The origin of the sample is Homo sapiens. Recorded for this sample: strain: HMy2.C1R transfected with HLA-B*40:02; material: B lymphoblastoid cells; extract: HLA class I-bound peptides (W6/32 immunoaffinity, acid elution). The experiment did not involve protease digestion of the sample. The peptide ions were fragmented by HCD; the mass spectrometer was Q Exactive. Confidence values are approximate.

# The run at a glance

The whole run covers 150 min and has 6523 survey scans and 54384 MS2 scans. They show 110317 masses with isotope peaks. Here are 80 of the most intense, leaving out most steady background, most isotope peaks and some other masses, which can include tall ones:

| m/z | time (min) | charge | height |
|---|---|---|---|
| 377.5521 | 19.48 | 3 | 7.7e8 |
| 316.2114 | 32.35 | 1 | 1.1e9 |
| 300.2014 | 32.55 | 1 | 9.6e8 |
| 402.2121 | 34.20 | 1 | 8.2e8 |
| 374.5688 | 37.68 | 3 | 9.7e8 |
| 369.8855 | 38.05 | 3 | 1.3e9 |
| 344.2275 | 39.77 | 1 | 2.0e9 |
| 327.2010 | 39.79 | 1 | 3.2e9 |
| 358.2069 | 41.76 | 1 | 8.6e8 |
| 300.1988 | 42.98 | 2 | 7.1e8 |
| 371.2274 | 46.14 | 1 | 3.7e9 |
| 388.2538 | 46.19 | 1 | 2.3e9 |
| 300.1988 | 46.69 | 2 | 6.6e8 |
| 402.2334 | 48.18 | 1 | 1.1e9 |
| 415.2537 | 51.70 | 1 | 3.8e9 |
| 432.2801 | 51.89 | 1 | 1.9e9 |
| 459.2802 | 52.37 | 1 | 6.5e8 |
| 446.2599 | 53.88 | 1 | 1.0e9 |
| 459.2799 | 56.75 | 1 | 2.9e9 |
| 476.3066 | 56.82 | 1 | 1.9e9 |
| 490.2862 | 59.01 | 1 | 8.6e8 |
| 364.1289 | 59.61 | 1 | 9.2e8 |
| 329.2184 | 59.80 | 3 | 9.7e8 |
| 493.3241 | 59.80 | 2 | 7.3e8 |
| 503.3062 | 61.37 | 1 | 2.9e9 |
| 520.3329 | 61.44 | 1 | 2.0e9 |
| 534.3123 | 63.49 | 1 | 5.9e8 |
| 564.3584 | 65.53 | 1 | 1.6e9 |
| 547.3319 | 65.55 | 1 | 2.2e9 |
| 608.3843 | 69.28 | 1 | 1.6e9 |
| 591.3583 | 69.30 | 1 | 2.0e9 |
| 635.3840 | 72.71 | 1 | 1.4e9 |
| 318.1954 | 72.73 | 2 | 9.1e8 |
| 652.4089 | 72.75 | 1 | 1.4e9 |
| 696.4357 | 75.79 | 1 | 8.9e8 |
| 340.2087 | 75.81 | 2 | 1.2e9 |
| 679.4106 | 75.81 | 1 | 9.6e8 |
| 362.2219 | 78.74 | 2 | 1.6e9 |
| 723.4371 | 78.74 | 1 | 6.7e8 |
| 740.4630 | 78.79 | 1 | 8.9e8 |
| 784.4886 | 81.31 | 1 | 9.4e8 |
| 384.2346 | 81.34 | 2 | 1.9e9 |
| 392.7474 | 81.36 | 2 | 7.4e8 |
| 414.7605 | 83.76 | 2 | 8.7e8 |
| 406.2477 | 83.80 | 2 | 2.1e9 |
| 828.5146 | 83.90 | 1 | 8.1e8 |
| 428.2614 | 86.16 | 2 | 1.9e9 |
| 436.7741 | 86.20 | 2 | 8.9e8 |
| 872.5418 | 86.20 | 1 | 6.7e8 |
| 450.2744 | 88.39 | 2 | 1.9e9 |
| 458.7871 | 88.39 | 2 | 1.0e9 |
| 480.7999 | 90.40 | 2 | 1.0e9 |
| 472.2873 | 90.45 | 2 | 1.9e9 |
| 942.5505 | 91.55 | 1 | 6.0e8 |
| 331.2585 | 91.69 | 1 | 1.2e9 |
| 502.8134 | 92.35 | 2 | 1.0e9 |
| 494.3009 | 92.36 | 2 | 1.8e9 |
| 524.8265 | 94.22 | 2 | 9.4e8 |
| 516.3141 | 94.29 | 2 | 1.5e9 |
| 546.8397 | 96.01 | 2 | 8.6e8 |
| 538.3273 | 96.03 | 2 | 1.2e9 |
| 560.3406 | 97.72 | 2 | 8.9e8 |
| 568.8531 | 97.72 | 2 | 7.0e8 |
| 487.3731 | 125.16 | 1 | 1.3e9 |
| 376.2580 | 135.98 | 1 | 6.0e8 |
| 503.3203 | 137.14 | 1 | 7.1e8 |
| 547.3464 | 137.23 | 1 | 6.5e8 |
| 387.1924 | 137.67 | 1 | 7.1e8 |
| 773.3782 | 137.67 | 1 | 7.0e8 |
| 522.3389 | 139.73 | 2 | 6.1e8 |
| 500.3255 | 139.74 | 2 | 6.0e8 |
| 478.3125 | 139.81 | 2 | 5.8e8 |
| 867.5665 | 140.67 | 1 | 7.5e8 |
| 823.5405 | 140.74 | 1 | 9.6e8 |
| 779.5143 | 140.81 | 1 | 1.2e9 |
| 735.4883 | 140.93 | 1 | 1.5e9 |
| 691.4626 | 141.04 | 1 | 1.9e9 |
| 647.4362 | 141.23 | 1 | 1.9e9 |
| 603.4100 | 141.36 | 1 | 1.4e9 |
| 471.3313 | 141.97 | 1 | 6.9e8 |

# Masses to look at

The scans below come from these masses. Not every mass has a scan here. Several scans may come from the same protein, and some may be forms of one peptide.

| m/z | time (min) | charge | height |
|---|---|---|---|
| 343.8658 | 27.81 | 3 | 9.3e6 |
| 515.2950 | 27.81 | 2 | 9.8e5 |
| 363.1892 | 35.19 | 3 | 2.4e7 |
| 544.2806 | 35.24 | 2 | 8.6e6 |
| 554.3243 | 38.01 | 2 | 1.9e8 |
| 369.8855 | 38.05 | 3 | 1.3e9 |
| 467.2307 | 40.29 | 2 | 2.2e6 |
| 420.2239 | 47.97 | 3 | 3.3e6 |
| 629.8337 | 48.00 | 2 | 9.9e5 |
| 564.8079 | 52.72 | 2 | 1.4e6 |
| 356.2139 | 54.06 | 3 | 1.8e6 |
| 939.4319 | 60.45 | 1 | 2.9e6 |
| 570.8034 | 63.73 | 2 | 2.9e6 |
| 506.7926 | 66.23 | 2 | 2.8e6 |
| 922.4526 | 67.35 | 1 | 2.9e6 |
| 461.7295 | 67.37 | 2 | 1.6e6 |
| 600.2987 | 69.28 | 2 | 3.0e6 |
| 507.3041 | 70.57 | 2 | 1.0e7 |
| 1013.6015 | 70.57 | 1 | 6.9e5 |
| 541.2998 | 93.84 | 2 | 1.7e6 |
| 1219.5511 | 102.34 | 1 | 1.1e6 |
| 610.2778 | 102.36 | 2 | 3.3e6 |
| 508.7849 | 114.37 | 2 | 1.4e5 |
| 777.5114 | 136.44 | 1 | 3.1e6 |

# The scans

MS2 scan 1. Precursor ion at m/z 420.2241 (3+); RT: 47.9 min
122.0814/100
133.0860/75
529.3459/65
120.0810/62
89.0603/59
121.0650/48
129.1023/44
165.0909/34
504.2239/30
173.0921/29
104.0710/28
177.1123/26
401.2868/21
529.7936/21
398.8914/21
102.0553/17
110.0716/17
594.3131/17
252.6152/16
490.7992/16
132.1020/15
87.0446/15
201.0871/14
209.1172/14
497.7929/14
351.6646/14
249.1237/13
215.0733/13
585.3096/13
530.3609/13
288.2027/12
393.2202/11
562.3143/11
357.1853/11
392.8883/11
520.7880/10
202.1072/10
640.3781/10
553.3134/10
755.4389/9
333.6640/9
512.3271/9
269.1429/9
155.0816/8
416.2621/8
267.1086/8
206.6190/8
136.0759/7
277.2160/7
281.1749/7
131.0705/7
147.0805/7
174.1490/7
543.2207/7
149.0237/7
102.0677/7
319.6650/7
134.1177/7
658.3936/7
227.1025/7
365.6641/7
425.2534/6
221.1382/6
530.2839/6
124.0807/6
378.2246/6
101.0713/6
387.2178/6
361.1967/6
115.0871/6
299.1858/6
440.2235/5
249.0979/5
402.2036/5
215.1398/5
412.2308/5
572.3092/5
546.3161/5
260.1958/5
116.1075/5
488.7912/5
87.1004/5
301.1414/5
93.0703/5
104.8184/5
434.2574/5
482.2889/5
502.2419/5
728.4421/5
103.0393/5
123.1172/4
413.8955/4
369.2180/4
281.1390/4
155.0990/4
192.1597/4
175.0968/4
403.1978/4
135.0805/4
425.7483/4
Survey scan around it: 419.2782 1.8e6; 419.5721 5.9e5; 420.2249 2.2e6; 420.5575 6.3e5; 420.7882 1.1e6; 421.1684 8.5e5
Ions assigned:
  132.1020 y1 +L
  288.2027 y2 +R
  401.2868 y3 +I
  529.3459 y4 +Q
  658.3936 y5 +E
  755.4389 y6 +P
  378.2246 y6 2+
  529.7936 y8 2+ +RM[+15.9949]
  594.3131 y9 2+ +E
  201.0871 b2 +AE
  357.1853 b3 +R
  504.2239 b4 +M[+15.9949]
  252.6152 b4 2+
  301.1414 b5 2+ +P
  365.6641 b6 2+ +E
  640.3781 y5-H2O
  369.2180 y6-H2O 2+
  497.7929 y8-CH4SO 2+
  520.7880 y8-H2O 2+
  562.3143 y9-CH4SO 2+
  585.3096 y9-H2O 2+
  440.2235 b4-CH4SO
  173.0921 a2
  398.8914 p-CH4SO 3+
  101.0713 imm(Q)
  102.0553 imm(E)
Likeliest peptide: AERM[+15.9949]PEQIRL
Est. probability: 0.99
Not ruled out: none

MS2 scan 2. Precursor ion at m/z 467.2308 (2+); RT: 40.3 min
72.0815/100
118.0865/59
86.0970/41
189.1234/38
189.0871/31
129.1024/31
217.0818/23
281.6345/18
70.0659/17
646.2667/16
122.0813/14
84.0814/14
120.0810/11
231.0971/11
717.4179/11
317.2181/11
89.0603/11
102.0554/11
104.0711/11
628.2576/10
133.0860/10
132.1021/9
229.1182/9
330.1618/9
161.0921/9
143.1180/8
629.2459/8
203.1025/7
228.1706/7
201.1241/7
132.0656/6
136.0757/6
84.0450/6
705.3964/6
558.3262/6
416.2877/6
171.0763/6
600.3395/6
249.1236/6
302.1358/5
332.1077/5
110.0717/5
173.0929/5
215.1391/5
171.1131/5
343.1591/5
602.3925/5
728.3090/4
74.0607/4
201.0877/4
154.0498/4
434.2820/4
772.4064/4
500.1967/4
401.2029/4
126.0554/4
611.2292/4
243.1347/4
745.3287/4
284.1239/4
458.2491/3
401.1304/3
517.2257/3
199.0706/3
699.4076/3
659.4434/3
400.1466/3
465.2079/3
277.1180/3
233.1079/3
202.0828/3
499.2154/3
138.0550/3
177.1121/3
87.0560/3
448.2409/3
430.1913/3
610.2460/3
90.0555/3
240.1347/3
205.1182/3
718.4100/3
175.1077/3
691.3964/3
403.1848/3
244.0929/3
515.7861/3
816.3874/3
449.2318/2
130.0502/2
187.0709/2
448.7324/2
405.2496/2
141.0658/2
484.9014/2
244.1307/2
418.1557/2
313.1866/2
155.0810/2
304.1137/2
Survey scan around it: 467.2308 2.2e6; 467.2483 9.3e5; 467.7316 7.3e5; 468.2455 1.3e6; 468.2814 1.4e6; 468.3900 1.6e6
Ions assigned:
  118.0865 y1 +V
  189.1234 y2 +A
  229.1182 b2 +VE
  343.1591 b3 +N
  430.1913 b4 +S
  517.2257 b5 +S
  646.2667 b6 +E
  745.3287 b7 +V
  171.1131 y2-H2O
  499.2154 b5-H2O
  500.1967 b5-NH3
  628.2576 b6-H2O
  629.2459 b6-NH3
  728.3090 b7-NH3
  201.1241 a2
  304.1137 int. SSE
  403.1848 int. SSEV
  418.1557 int. ENSS
  72.0815 imm(V)
  84.0450 imm(E-H2O)
  87.0560 imm(N)
  102.0554 imm(E)
Likeliest peptide: VENSSEVAV
Est. probability: 0.99
Not ruled out: none

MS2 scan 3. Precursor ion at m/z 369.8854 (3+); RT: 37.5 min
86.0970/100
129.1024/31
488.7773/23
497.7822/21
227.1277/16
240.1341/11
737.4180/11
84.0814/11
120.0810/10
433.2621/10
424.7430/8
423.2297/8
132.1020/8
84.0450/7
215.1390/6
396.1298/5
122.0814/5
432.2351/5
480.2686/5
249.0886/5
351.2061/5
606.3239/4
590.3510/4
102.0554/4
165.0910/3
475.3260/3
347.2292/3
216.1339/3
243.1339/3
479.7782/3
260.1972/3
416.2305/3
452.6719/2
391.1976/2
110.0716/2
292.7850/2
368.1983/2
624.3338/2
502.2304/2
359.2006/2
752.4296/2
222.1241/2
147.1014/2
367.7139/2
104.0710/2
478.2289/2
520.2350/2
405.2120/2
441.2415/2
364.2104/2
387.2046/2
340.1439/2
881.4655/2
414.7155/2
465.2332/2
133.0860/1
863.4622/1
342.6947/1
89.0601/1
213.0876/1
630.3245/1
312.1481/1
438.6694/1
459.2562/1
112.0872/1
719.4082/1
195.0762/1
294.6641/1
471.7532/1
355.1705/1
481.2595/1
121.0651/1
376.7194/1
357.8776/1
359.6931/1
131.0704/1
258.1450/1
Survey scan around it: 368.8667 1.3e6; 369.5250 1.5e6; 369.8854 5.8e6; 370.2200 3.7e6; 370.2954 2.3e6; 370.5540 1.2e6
Ions assigned:
  132.1020 y1 +L
  260.1972 y2 +K
  347.2292 y3 +S
  475.3260 y4 +K
  590.3510 y5 +D
  737.4180 y6 +F
  433.2621 y7 2+ +K
  497.7822 y8 2+ +E
  243.1339 b2 +IE
  488.7773 b8 2+
  719.4082 y6-H2O
  424.7430 y7-NH3 2+
  480.2686 b8-NH3 2+
  215.1390 a2
  364.2104 p-NH3 3+
  216.1339 int. KS
  240.1341 int. EK-H2O
  258.1450 int. EK
  387.2046 int. EKF-H2O
  391.1976 int. KFD
  405.2120 int. EKF
  459.2562 int. DKSK
  478.2289 int. FDKS
  84.0450 imm(E-H2O)
  84.0814 imm(K-NH3)
  86.0970 imm(L/I)
  102.0554 imm(E)
  120.0810 imm(F)
Likeliest peptide: IEKFDKSKL
Est. probability: 0.99
Not ruled out: none

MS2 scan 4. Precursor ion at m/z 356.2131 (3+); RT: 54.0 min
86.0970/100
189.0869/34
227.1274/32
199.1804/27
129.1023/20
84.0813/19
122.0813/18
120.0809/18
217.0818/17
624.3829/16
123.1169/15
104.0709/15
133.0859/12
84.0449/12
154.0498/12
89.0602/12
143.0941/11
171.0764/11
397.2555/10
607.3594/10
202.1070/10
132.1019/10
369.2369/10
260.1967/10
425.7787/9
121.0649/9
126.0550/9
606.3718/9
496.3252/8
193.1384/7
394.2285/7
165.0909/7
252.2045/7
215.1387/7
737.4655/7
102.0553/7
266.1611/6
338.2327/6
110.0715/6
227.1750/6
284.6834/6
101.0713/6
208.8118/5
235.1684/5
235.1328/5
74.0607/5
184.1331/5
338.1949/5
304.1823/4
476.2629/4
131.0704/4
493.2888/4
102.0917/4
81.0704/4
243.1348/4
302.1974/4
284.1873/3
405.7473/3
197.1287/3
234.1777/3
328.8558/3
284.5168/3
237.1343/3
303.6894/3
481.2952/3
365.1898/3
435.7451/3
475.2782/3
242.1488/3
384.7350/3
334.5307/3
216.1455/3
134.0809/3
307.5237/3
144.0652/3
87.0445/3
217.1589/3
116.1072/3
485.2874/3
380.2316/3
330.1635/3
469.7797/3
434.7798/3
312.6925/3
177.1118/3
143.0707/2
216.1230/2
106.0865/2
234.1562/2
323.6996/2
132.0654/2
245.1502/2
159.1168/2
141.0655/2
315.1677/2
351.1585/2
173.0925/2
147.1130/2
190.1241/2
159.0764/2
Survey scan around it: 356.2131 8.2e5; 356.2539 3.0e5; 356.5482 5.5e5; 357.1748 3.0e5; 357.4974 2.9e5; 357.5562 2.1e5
Ions assigned:
  132.1019 y1 +L
  260.1967 y2 +K
  397.2555 y3 +H
  496.3252 y4 +V
  624.3829 y5 +Q
  312.6925 y5 2+
  737.4655 y6 +I
  369.2369 y6 2+
  425.7787 y7 2+ +L
  284.1873 y7 3+
  217.0818 b2 +SE
  330.1635 b3 +L
  380.2316 y3-NH3
  607.3594 y5-NH3
  304.1823 y5-NH3 2+
  481.2952 y8-H2O 2+
  189.0869 a2
  365.1898 int. QVH
  493.2888 int. QVHK
  84.0449 imm(E-H2O)
  84.0813 imm(K-NH3)
  86.0970 imm(L/I)
  101.0713 imm(Q)
  102.0553 imm(E)
  110.0715 imm(H)
Likeliest peptide: SELIQVHKL
Est. probability: 0.99
Not ruled out: none

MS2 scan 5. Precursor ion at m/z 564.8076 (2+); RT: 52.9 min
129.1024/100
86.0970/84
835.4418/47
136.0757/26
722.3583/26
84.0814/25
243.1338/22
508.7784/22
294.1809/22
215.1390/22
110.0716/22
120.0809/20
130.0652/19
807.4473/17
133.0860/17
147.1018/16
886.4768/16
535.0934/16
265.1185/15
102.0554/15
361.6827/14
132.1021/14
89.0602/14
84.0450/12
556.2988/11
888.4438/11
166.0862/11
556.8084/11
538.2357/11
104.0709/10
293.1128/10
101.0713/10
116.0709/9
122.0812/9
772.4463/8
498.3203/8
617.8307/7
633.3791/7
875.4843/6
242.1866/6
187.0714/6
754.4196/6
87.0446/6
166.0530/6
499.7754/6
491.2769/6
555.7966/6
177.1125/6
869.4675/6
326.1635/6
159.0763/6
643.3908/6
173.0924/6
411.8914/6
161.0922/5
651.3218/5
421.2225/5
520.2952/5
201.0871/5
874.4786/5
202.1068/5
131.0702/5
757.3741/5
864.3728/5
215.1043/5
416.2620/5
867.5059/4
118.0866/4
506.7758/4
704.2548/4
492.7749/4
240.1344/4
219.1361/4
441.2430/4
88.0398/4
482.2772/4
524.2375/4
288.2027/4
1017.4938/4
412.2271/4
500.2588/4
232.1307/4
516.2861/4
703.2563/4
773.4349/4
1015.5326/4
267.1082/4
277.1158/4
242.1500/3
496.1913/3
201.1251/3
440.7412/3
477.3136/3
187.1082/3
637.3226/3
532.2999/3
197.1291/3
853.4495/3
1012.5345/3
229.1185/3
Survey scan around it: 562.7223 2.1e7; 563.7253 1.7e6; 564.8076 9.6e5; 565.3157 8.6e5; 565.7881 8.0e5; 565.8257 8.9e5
Ions assigned:
  132.1021 y1 +L
  288.2027 y2 +R
  416.2620 y3 +Q
  643.3908 y5 +NL
  886.4768 y7 +NE
  1015.5326 y8 +E
  243.1338 b2 +LE
  754.4196 y6-H2O
  215.1390 a2
  555.7966 p-H2O 2+
  556.2988 p-NH3 2+
  84.0450 imm(E-H2O)
  86.0970 imm(L/I)
  101.0713 imm(Q)
  102.0554 imm(E)
Likeliest peptide: LENENLQRL
Est. probability: 0.90
Not ruled out: none

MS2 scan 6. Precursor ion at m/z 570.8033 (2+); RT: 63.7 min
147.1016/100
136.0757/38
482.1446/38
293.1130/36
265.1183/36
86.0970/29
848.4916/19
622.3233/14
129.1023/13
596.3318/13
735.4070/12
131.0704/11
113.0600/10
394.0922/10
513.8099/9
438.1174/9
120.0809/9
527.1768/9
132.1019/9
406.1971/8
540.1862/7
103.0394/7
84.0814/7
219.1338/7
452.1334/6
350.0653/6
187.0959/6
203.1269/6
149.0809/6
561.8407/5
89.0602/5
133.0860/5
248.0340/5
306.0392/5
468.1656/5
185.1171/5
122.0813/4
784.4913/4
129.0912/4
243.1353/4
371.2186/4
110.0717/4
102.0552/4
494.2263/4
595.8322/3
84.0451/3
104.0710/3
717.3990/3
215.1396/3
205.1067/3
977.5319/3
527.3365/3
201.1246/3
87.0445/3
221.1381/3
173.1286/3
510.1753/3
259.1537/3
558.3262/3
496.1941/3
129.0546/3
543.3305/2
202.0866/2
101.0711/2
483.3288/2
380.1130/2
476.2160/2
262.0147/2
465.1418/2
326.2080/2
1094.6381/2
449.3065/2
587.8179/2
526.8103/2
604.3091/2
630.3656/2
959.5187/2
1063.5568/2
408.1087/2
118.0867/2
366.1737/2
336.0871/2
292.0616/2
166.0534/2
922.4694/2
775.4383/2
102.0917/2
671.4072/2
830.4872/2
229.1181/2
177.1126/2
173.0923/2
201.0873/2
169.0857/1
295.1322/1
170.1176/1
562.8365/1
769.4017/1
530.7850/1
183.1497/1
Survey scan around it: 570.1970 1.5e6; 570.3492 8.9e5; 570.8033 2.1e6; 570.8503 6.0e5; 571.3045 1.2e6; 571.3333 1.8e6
Ions assigned:
  132.1019 y1 +I
  219.1338 y2 +S
  366.1737 y3 +M[+15.9949]
  494.2263 y4 +Q
  622.3233 y5 +K
  735.4070 y6 +L
  848.4916 y7 +L
  977.5319 y8 +E
  293.1130 b2 +YE
  406.1971 b3 +L
  775.4383 b6 +LKQ
  922.4694 b7 +M[+15.9949]
  201.1246 y2-H2O
  476.2160 y4-H2O
  558.3262 y5-CH4SO
  604.3091 y5-H2O
  671.4072 y6-CH4SO
  717.3990 y6-H2O
  784.4913 y7-CH4SO
  830.4872 y7-H2O
  959.5187 y8-H2O
  265.1183 a2
  483.3288 int. LLKQ
  84.0451 imm(E-H2O)
  84.0814 imm(K-NH3)
  86.0970 imm(L/I)
  101.0711 imm(Q)
  102.0552 imm(E)
  136.0757 imm(Y)
Likeliest peptide: YELLKQM[+15.9949]SI
Est. probability: 0.99
Not ruled out: none

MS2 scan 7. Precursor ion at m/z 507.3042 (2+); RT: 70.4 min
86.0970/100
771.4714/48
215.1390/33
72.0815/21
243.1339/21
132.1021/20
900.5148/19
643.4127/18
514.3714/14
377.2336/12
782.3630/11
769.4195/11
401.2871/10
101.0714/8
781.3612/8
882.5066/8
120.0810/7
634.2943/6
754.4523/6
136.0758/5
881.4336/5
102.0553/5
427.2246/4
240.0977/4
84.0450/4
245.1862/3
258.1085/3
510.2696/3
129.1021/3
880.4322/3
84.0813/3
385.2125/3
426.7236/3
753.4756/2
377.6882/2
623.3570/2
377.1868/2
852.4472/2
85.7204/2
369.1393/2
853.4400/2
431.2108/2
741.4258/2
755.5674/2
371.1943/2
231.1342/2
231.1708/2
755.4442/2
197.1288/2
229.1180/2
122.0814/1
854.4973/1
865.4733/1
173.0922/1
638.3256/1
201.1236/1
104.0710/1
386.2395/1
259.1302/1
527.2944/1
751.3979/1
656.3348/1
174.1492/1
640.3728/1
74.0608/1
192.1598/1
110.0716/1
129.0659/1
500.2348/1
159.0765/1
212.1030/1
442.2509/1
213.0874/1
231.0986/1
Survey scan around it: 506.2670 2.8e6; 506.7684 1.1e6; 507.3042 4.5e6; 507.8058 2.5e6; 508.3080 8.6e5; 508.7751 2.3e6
Ions assigned:
  132.1021 y1 +L
  245.1862 y2 +I
  401.2871 y3 +R
  514.3714 y4 +I
  643.4127 y5 +E
  771.4714 y6 +Q
  386.2395 y6 2+
  900.5148 y7 +E
  243.1339 b2 +IE
  371.1943 b3 +Q
  500.2348 b4 +E
  769.4195 b6 +IR
  385.2125 b6 2+
  882.5066 b7 +I
  754.4523 y6-NH3
  377.2336 y6-H2O 2+
  442.2509 y7-NH3 2+
  865.4733 b7-NH3
  215.1390 a2
  741.4258 a6
  240.0977 int. EQ-H2O
  258.1085 int. EQ
  527.2944 int. QEIR
  84.0450 imm(E-H2O)
  86.0970 imm(L/I)
  101.0714 imm(Q)
  102.0553 imm(E)
Likeliest peptide: IEQEIRIL
Est. probability: 0.90
Not ruled out: LEQERILL, probability 0.05
More than one peptide fits the precursor and some of the fragments.

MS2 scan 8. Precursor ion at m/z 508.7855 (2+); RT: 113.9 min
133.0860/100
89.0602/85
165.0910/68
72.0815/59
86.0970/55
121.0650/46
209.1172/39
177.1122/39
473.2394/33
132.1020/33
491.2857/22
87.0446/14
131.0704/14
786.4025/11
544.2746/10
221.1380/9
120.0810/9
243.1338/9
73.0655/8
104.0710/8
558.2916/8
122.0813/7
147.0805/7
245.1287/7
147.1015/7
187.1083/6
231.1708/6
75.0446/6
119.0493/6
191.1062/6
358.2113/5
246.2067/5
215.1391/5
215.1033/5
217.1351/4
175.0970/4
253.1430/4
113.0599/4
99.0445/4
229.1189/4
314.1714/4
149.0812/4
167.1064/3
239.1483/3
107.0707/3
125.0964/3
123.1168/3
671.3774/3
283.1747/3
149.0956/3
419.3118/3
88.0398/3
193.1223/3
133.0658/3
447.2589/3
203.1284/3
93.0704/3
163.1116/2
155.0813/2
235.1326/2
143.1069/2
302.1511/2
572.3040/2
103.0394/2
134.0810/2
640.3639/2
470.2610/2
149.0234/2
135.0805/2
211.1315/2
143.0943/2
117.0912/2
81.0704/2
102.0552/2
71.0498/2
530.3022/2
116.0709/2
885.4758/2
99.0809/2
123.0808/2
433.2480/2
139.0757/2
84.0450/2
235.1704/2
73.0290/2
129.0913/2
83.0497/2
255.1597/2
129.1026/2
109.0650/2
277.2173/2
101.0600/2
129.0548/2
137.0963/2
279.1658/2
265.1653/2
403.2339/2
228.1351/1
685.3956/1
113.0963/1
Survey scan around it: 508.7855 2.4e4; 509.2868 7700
Ions assigned:
  132.1020 y1 +L
  231.1708 y2 +V
  243.1338 b2 +LE
  314.1714 b3 +A
  558.2916 b5 +PF
  671.3774 b6 +L
  786.4025 b7 +D
  885.4758 b8 +V
  685.3956 y6-H2O
  215.1391 a2
  358.2113 int. PFL
  473.2394 int. PFLD
  572.3040 int. PFLDV
  72.0815 imm(V)
  84.0450 imm(E-H2O)
  86.0970 imm(L/I)
  88.0398 imm(D)
  102.0552 imm(E)
  120.0810 imm(F)
Likeliest peptide: LEAPFLDVL
Est. probability: 0.95
Not ruled out: none

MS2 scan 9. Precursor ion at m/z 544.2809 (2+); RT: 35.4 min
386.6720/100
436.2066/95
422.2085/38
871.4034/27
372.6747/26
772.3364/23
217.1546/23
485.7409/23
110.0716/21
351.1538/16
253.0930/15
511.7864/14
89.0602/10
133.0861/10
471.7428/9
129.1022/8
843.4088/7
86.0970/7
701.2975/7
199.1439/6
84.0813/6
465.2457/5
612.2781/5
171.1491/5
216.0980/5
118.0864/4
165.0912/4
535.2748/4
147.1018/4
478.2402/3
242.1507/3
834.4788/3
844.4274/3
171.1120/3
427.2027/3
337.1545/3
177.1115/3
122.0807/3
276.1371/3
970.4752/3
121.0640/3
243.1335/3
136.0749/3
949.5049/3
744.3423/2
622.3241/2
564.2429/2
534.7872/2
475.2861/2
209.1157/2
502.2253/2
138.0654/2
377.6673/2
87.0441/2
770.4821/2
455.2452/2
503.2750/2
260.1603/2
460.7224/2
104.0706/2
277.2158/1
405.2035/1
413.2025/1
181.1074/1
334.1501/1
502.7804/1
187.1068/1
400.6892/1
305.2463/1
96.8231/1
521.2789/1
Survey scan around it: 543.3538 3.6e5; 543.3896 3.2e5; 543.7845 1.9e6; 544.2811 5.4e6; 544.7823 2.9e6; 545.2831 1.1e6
Ions assigned:
  118.0864 y1 +V
  217.1546 y2 +V
  564.2429 b4
  701.2975 b5 +H
  351.1538 b5 2+
  772.3364 b6 +A
  386.6720 b6 2+
  871.4034 b7 +V
  436.2066 b7 2+
  970.4752 b8 +V
  485.7409 b8 2+
  199.1439 y2-H2O
  377.6673 b6-H2O 2+
  427.2027 b7-H2O 2+
  744.3423 a6
  843.4088 a7
  535.2748 p-H2O 2+
  171.1120 int. AV
  253.0930 int. DH
  110.0716 imm(H)
  136.0749 imm(Y)
Likeliest peptide: YERDHAVVV
Est. probability: 0.99
Not ruled out: none

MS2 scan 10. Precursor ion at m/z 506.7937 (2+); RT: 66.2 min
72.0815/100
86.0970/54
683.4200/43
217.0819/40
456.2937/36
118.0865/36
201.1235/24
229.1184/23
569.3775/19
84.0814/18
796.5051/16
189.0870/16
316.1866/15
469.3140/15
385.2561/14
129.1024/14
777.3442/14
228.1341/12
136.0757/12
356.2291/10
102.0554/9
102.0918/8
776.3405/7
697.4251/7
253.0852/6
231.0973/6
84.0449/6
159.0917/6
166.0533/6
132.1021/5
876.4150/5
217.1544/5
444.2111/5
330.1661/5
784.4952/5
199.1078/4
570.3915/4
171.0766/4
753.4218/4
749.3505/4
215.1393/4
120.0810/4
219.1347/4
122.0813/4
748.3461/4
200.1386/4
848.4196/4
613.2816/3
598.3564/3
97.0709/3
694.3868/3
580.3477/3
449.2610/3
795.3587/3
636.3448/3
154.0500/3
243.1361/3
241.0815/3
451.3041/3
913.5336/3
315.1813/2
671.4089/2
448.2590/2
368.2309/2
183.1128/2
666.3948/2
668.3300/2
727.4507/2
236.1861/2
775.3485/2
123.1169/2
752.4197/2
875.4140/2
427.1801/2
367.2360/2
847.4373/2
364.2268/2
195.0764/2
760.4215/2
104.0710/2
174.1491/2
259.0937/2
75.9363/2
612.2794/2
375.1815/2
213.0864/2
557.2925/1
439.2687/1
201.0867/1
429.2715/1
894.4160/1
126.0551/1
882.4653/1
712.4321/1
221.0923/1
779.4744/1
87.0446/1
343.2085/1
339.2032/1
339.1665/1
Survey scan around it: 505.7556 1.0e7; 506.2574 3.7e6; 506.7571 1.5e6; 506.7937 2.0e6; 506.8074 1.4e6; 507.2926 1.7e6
Ions assigned:
  132.1021 y1 +I
  385.2561 y3 +PR
  456.2937 y4 +A
  569.3775 y5 +I
  683.4200 y6 +N
  796.5051 y7 +I
  217.0819 b2 +SE
  330.1661 b3 +I
  444.2111 b4 +N
  557.2925 b5 +I
  368.2309 y3-NH3
  439.2687 y4-NH3
  666.3948 y6-NH3
  779.4744 y7-NH3
  427.1801 b4-NH3
  189.0870 a2
  84.0449 imm(E-H2O)
  86.0970 imm(L/I)
  102.0554 imm(E)
Likeliest peptide: SEINIAPRI
Est. probability: 0.99
Not ruled out: none

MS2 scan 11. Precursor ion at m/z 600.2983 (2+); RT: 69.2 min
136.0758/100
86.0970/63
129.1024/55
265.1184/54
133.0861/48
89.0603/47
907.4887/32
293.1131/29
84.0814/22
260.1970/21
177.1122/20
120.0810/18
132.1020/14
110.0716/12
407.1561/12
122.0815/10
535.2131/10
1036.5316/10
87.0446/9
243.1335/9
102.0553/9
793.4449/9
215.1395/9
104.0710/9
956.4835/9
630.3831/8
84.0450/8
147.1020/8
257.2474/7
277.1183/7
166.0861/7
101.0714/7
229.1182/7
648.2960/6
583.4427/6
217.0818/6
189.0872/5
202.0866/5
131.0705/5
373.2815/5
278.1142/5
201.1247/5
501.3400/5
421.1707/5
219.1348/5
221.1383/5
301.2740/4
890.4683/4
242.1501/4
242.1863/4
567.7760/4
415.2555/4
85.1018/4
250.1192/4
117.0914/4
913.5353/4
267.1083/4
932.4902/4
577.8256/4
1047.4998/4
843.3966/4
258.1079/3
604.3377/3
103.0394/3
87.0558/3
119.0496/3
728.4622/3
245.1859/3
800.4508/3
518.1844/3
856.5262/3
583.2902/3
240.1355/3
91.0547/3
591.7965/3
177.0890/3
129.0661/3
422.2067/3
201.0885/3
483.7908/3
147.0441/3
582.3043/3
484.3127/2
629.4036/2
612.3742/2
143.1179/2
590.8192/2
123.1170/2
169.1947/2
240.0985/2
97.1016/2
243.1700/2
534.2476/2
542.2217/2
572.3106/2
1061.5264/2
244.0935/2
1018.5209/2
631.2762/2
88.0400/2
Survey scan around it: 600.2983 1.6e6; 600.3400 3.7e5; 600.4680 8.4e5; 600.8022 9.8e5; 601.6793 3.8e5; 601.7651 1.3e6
Ions assigned:
  132.1020 y1 +L
  260.1970 y2 +K
  373.2815 y3 +I
  501.3400 y4 +Q
  630.3831 y5 +E
  793.4449 y6 +Y
  907.4887 y7 +N
  1036.5316 y8 +E
  293.1131 b2 +YE
  407.1561 b3 +N
  242.1863 y2-H2O
  243.1700 y2-NH3
  484.3127 y4-NH3
  612.3742 y5-H2O
  890.4683 y7-NH3
  1018.5209 y8-H2O
  265.1184 a2
  240.0985 int. EQ-H2O
  242.1501 int. QI
  244.0935 int. EN
  250.1192 int. NY-CO
  258.1079 int. EQ
  278.1142 int. NY
  421.1707 int. YEQ
  535.2131 int. NYEQ
  84.0450 imm(E-H2O)
  84.0814 imm(K-NH3)
  86.0970 imm(L/I)
  87.0558 imm(N)
  101.0714 imm(Q)
  102.0553 imm(E)
  136.0758 imm(Y)
Likeliest peptide: YENYEQIKL
Est. probability: 0.99
Not ruled out: none

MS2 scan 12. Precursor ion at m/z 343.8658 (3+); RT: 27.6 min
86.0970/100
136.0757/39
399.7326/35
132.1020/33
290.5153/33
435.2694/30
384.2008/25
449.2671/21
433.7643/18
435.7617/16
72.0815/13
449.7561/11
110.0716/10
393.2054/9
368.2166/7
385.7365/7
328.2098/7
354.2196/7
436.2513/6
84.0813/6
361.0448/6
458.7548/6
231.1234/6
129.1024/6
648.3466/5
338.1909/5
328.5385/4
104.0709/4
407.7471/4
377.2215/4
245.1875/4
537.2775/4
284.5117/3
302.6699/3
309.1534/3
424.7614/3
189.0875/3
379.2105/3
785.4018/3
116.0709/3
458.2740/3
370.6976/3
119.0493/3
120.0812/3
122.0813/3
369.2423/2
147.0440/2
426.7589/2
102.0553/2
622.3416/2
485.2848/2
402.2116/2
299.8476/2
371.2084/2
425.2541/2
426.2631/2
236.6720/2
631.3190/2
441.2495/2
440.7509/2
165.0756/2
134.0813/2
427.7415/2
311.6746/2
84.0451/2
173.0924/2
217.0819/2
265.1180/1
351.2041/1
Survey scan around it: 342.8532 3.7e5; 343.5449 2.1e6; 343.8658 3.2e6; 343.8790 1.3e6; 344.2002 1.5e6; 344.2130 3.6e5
Ions assigned:
  132.1020 y1 +L
  245.1875 y2 +I
  369.2423 y6 2+
  433.7643 y7 2+ +E
  648.3466 b5
  785.4018 b6 +H
  393.2054 b6 2+
  424.7614 y7-H2O 2+
  425.2541 y7-NH3 2+
  631.3190 b5-NH3
  384.2008 b6-H2O 2+
  265.1180 a2
  338.1909 p-NH3 3+
  485.2848 int. ERAK
  84.0451 imm(E-H2O)
  84.0813 imm(K-NH3)
  86.0970 imm(L/I)
  102.0553 imm(E)
  110.0716 imm(H)
  136.0757 imm(Y)
Likeliest peptide: YERAKHIL
Est. probability: 0.99
Not ruled out: none

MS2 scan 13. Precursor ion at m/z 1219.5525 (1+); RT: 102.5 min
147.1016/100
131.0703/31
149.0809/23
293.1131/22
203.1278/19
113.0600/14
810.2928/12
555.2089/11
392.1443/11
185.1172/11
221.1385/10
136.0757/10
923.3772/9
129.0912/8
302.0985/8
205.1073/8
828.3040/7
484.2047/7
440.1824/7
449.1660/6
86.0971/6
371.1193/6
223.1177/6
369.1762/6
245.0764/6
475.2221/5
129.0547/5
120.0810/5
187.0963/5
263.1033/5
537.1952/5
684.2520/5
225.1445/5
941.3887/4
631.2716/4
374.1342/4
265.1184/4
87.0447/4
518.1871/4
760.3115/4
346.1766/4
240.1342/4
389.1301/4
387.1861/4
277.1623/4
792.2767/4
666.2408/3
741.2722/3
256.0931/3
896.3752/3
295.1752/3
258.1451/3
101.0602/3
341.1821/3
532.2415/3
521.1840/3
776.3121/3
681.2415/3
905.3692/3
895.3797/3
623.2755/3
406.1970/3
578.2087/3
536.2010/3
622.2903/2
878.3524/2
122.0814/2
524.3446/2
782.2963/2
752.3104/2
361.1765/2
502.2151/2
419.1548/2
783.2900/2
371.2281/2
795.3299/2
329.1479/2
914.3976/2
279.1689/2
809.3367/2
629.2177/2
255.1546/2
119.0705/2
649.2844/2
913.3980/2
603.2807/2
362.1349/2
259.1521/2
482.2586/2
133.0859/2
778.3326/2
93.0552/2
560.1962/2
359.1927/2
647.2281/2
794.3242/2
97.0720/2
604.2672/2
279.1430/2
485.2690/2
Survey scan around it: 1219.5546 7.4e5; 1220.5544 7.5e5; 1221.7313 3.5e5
Ions assigned:
  279.1689 y2 +IF
  293.1131 b2 +YE
  440.1824 b3 +F
  555.2089 b4 +D
  684.2520 b5 +E
  741.2722 b6 +G
  828.3040 b7 +S
  941.3887 b8 +I
  666.2408 b5-H2O
  810.2928 b7-H2O
  923.3772 b8-H2O
  265.1184 a2
  913.3980 a8
  86.0971 imm(L/I)
  120.0810 imm(F)
  136.0757 imm(Y)
  914.3976 a8 isotope
Likeliest peptide: YEFDEGSIIF
Est. probability: 0.99
Not ruled out: none

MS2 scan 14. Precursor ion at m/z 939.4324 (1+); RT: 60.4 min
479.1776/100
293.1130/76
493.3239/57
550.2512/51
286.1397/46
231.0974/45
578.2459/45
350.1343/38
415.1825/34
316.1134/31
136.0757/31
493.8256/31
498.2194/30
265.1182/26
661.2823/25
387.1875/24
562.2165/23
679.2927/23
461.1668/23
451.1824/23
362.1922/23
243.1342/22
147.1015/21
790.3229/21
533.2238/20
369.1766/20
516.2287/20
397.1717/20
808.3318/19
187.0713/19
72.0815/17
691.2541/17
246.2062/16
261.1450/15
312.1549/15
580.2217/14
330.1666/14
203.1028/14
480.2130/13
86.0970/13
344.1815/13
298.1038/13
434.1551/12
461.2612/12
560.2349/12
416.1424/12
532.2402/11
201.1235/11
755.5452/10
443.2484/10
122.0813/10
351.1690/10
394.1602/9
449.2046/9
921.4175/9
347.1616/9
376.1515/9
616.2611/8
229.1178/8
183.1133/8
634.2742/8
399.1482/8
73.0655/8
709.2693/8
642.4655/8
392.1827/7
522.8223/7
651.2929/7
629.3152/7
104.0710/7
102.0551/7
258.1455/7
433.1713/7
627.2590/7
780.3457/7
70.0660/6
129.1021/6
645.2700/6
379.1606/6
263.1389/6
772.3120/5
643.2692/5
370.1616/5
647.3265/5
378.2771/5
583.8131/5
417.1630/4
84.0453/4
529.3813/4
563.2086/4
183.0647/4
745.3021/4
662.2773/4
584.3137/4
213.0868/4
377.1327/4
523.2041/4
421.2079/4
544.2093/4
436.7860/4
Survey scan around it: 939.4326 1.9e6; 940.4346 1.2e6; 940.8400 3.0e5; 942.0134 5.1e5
Ions assigned:
  261.1450 y2 +EL
  362.1922 y3 +T
  461.2612 y4 +V
  647.3265 y6 +GE
  293.1130 b2 +YE
  350.1343 b3 +G
  479.1776 b4 +E
  578.2459 b5 +V
  679.2927 b6 +T
  808.3318 b7 +E
  243.1342 y2-H2O
  344.1815 y3-H2O
  443.2484 y4-H2O
  629.3152 y6-H2O
  461.1668 b4-H2O
  560.2349 b5-H2O
  661.2823 b6-H2O
  790.3229 b7-H2O
  265.1182 a2
  451.1824 a4
  550.2512 a5
  780.3457 a7
  921.4175 p-H2O
  286.1397 int. GEV
  298.1038 int. EGE-H2O
  312.1549 int. EVT-H2O
  316.1134 int. EGE
  330.1666 int. EVT
  387.1875 int. GEVT
  415.1825 int. EGEV
  72.0815 imm(V)
  84.0453 imm(E-H2O)
  86.0970 imm(L/I)
  102.0551 imm(E)
  136.0757 imm(Y)
Likeliest peptide: YEGEVTEL
Est. probability: 0.99
Not ruled out: none

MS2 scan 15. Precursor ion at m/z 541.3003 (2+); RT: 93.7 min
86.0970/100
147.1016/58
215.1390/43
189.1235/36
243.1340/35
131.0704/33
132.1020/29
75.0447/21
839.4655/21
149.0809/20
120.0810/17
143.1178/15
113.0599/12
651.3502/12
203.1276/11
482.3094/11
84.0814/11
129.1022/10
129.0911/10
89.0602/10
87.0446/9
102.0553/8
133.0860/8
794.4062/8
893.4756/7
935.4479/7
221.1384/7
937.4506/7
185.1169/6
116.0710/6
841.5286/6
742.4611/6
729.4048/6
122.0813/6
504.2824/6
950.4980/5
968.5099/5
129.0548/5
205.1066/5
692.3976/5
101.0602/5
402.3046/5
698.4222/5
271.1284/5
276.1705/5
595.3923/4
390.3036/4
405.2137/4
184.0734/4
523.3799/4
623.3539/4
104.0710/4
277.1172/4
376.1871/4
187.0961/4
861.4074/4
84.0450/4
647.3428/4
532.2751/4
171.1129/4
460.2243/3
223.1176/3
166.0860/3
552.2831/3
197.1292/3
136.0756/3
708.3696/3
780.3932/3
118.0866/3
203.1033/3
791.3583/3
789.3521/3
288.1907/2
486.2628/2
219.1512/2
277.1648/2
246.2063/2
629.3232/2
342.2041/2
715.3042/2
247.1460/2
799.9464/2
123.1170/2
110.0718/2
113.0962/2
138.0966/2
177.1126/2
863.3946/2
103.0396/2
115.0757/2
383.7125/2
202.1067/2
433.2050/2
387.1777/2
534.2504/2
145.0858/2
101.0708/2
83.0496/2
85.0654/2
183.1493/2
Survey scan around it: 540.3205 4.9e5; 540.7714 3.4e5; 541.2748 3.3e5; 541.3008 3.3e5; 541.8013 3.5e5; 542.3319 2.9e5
Ions assigned:
  132.1020 y1 +L
  189.1235 y2 +G
  288.1907 y3 +V
  692.3976 y6 +KEF
  839.4655 y7 +F
  968.5099 y8 +E
  243.1340 b2 +LE
  647.3428 b5 +FKE
  794.4062 b6 +F
  893.4756 b7 +V
  950.4980 b8 +G
  171.1129 y2-H2O
  629.3232 b5-H2O
  215.1390 a2
  376.1871 int. EFV
  405.2137 int. EFK
  433.2050 int. EFVG
  504.2824 int. KEFV
  552.2831 int. FKEF
  84.0450 imm(E-H2O)
  84.0814 imm(K-NH3)
  86.0970 imm(L/I)
  102.0553 imm(E)
  120.0810 imm(F)
Likeliest peptide: LEFKEFVGL
Est. probability: 0.99
Not ruled out: none

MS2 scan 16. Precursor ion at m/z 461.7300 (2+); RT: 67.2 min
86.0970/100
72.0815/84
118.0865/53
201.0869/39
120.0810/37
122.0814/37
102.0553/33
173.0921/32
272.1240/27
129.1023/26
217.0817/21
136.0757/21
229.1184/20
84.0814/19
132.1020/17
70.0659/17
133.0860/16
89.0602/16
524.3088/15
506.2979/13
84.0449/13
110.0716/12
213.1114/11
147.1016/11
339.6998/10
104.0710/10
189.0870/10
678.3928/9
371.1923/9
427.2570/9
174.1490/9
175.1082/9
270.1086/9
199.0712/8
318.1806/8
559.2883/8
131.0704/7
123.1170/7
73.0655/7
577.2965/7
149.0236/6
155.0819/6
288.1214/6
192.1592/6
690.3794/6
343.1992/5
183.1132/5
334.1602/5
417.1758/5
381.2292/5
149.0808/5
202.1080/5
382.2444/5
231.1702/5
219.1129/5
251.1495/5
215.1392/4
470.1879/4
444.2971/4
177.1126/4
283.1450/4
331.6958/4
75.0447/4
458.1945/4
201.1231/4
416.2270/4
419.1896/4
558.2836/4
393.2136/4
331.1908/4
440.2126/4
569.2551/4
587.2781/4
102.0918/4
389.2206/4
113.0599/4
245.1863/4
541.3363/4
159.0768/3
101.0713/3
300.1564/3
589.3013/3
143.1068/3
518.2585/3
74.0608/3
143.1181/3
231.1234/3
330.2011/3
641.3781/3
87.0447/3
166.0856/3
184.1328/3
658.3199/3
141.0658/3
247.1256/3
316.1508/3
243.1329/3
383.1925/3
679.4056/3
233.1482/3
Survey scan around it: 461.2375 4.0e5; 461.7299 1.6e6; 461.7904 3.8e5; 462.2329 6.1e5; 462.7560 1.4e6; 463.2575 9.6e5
Ions assigned:
  118.0865 y1 +V
  247.1256 y2 +E
  334.1602 y3 +S
  201.0869 b2 +AE
  272.1240 b3 +A
  371.1923 b4 +V
  518.2585 b5 +F
  589.3013 b6 +A
  229.1184 y2-H2O
  316.1508 y3-H2O
  658.3199 b7-H2O
  173.0921 a2
  343.1992 a4
  270.1086 int. ASE-H2O
  288.1214 int. ASE
  300.1564 int. EAV
  318.1806 int. AVF
  389.2206 int. AVFA
  72.0815 imm(V)
  84.0449 imm(E-H2O)
  102.0553 imm(E)
  120.0810 imm(F)
Likeliest peptide: AEAVFASEV
Est. probability: 0.99
Not ruled out: none

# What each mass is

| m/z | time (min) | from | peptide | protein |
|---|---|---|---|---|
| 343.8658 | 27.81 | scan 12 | YERAKHIL | YME1L1 |
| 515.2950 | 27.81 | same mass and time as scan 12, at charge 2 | YERAKHIL | YME1L1 |
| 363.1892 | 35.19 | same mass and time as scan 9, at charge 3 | YERDHAVVV | FBLL1 (or a close relative) |
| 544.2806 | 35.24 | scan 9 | YERDHAVVV | FBLL1 (or a close relative) |
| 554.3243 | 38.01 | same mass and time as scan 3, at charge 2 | IEKFDKSKL | TMSB4X (or a close relative) |
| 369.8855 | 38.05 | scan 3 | IEKFDKSKL | TMSB4X (or a close relative) |
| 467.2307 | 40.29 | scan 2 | VENSSEVAV | NCAPG |
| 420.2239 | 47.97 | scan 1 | AERM[+15.9949]PEQIRL | CNOT1 |
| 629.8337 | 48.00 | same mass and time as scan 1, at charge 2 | AERM[+15.9949]PEQIRL | CNOT1 |
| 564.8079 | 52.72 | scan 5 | LENENLQRL | ZGRF1 |
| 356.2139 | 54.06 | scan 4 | SELIQVHKL | ZGRF1 |
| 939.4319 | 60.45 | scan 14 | YEGEVTEL | RUVBL1 |
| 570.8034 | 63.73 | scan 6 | YELLKQM[+15.9949]SI | NCAPG |
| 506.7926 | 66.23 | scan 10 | SEINIAPRI | CNOT1 |
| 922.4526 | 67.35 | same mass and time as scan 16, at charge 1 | AEAVFASEV | FBLL1 (or a close relative) |
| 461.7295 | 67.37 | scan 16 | AEAVFASEV | FBLL1 (or a close relative) |
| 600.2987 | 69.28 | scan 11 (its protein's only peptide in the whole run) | YENYEQIKL | TTC3 (rests on one peptide) |
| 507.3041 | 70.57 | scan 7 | IEQEIRIL | YME1L1 |
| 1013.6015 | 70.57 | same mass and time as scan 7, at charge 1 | IEQEIRIL | YME1L1 |
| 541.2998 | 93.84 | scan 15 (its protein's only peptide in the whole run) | LEFKEFVGL | ACD (rests on one peptide) |
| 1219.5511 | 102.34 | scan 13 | YEFDEGSIIF | ATP5F1C |
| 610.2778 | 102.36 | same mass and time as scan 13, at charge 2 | YEFDEGSIIF | ATP5F1C |
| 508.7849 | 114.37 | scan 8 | LEAPFLDVL | PREPL |
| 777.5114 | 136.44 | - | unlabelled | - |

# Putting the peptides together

- Scans 1 and 10: 2 peptides of CCR4-NOT transcription complex subunit 1 (CNOT1, A5YKK6). These scans cover residues 1550-1559 and 2156-2164 of its 2376 residues.
- Scans 2 and 6: 2 peptides of Condensin complex subunit 3 (NCAPG, Q9BPX3). These scans cover residues 290-298 and 565-573 of its 1015 residues.
- Scans 4 and 5: 2 peptides of 5'-3' DNA helicase ZGRF1 (ZGRF1, Q86YA3). These scans cover residues 1050-1058 and 1607-1615 of its 2104 residues.
- Scans 7 and 12: 2 peptides of ATP-dependent zinc metalloprotease YME1L1 (YME1L1, Q96TA2). These scans cover residues 717-724 and 729-736 of its 773 residues.
- Scans 9 and 16: 2 peptides of RNA 2'-O-methyltransferase FBLL1 (FBLL1, A6NHQ2). These scans cover residues 287-295 and 314-322 of its 334 residues. Each could also come from a close relative.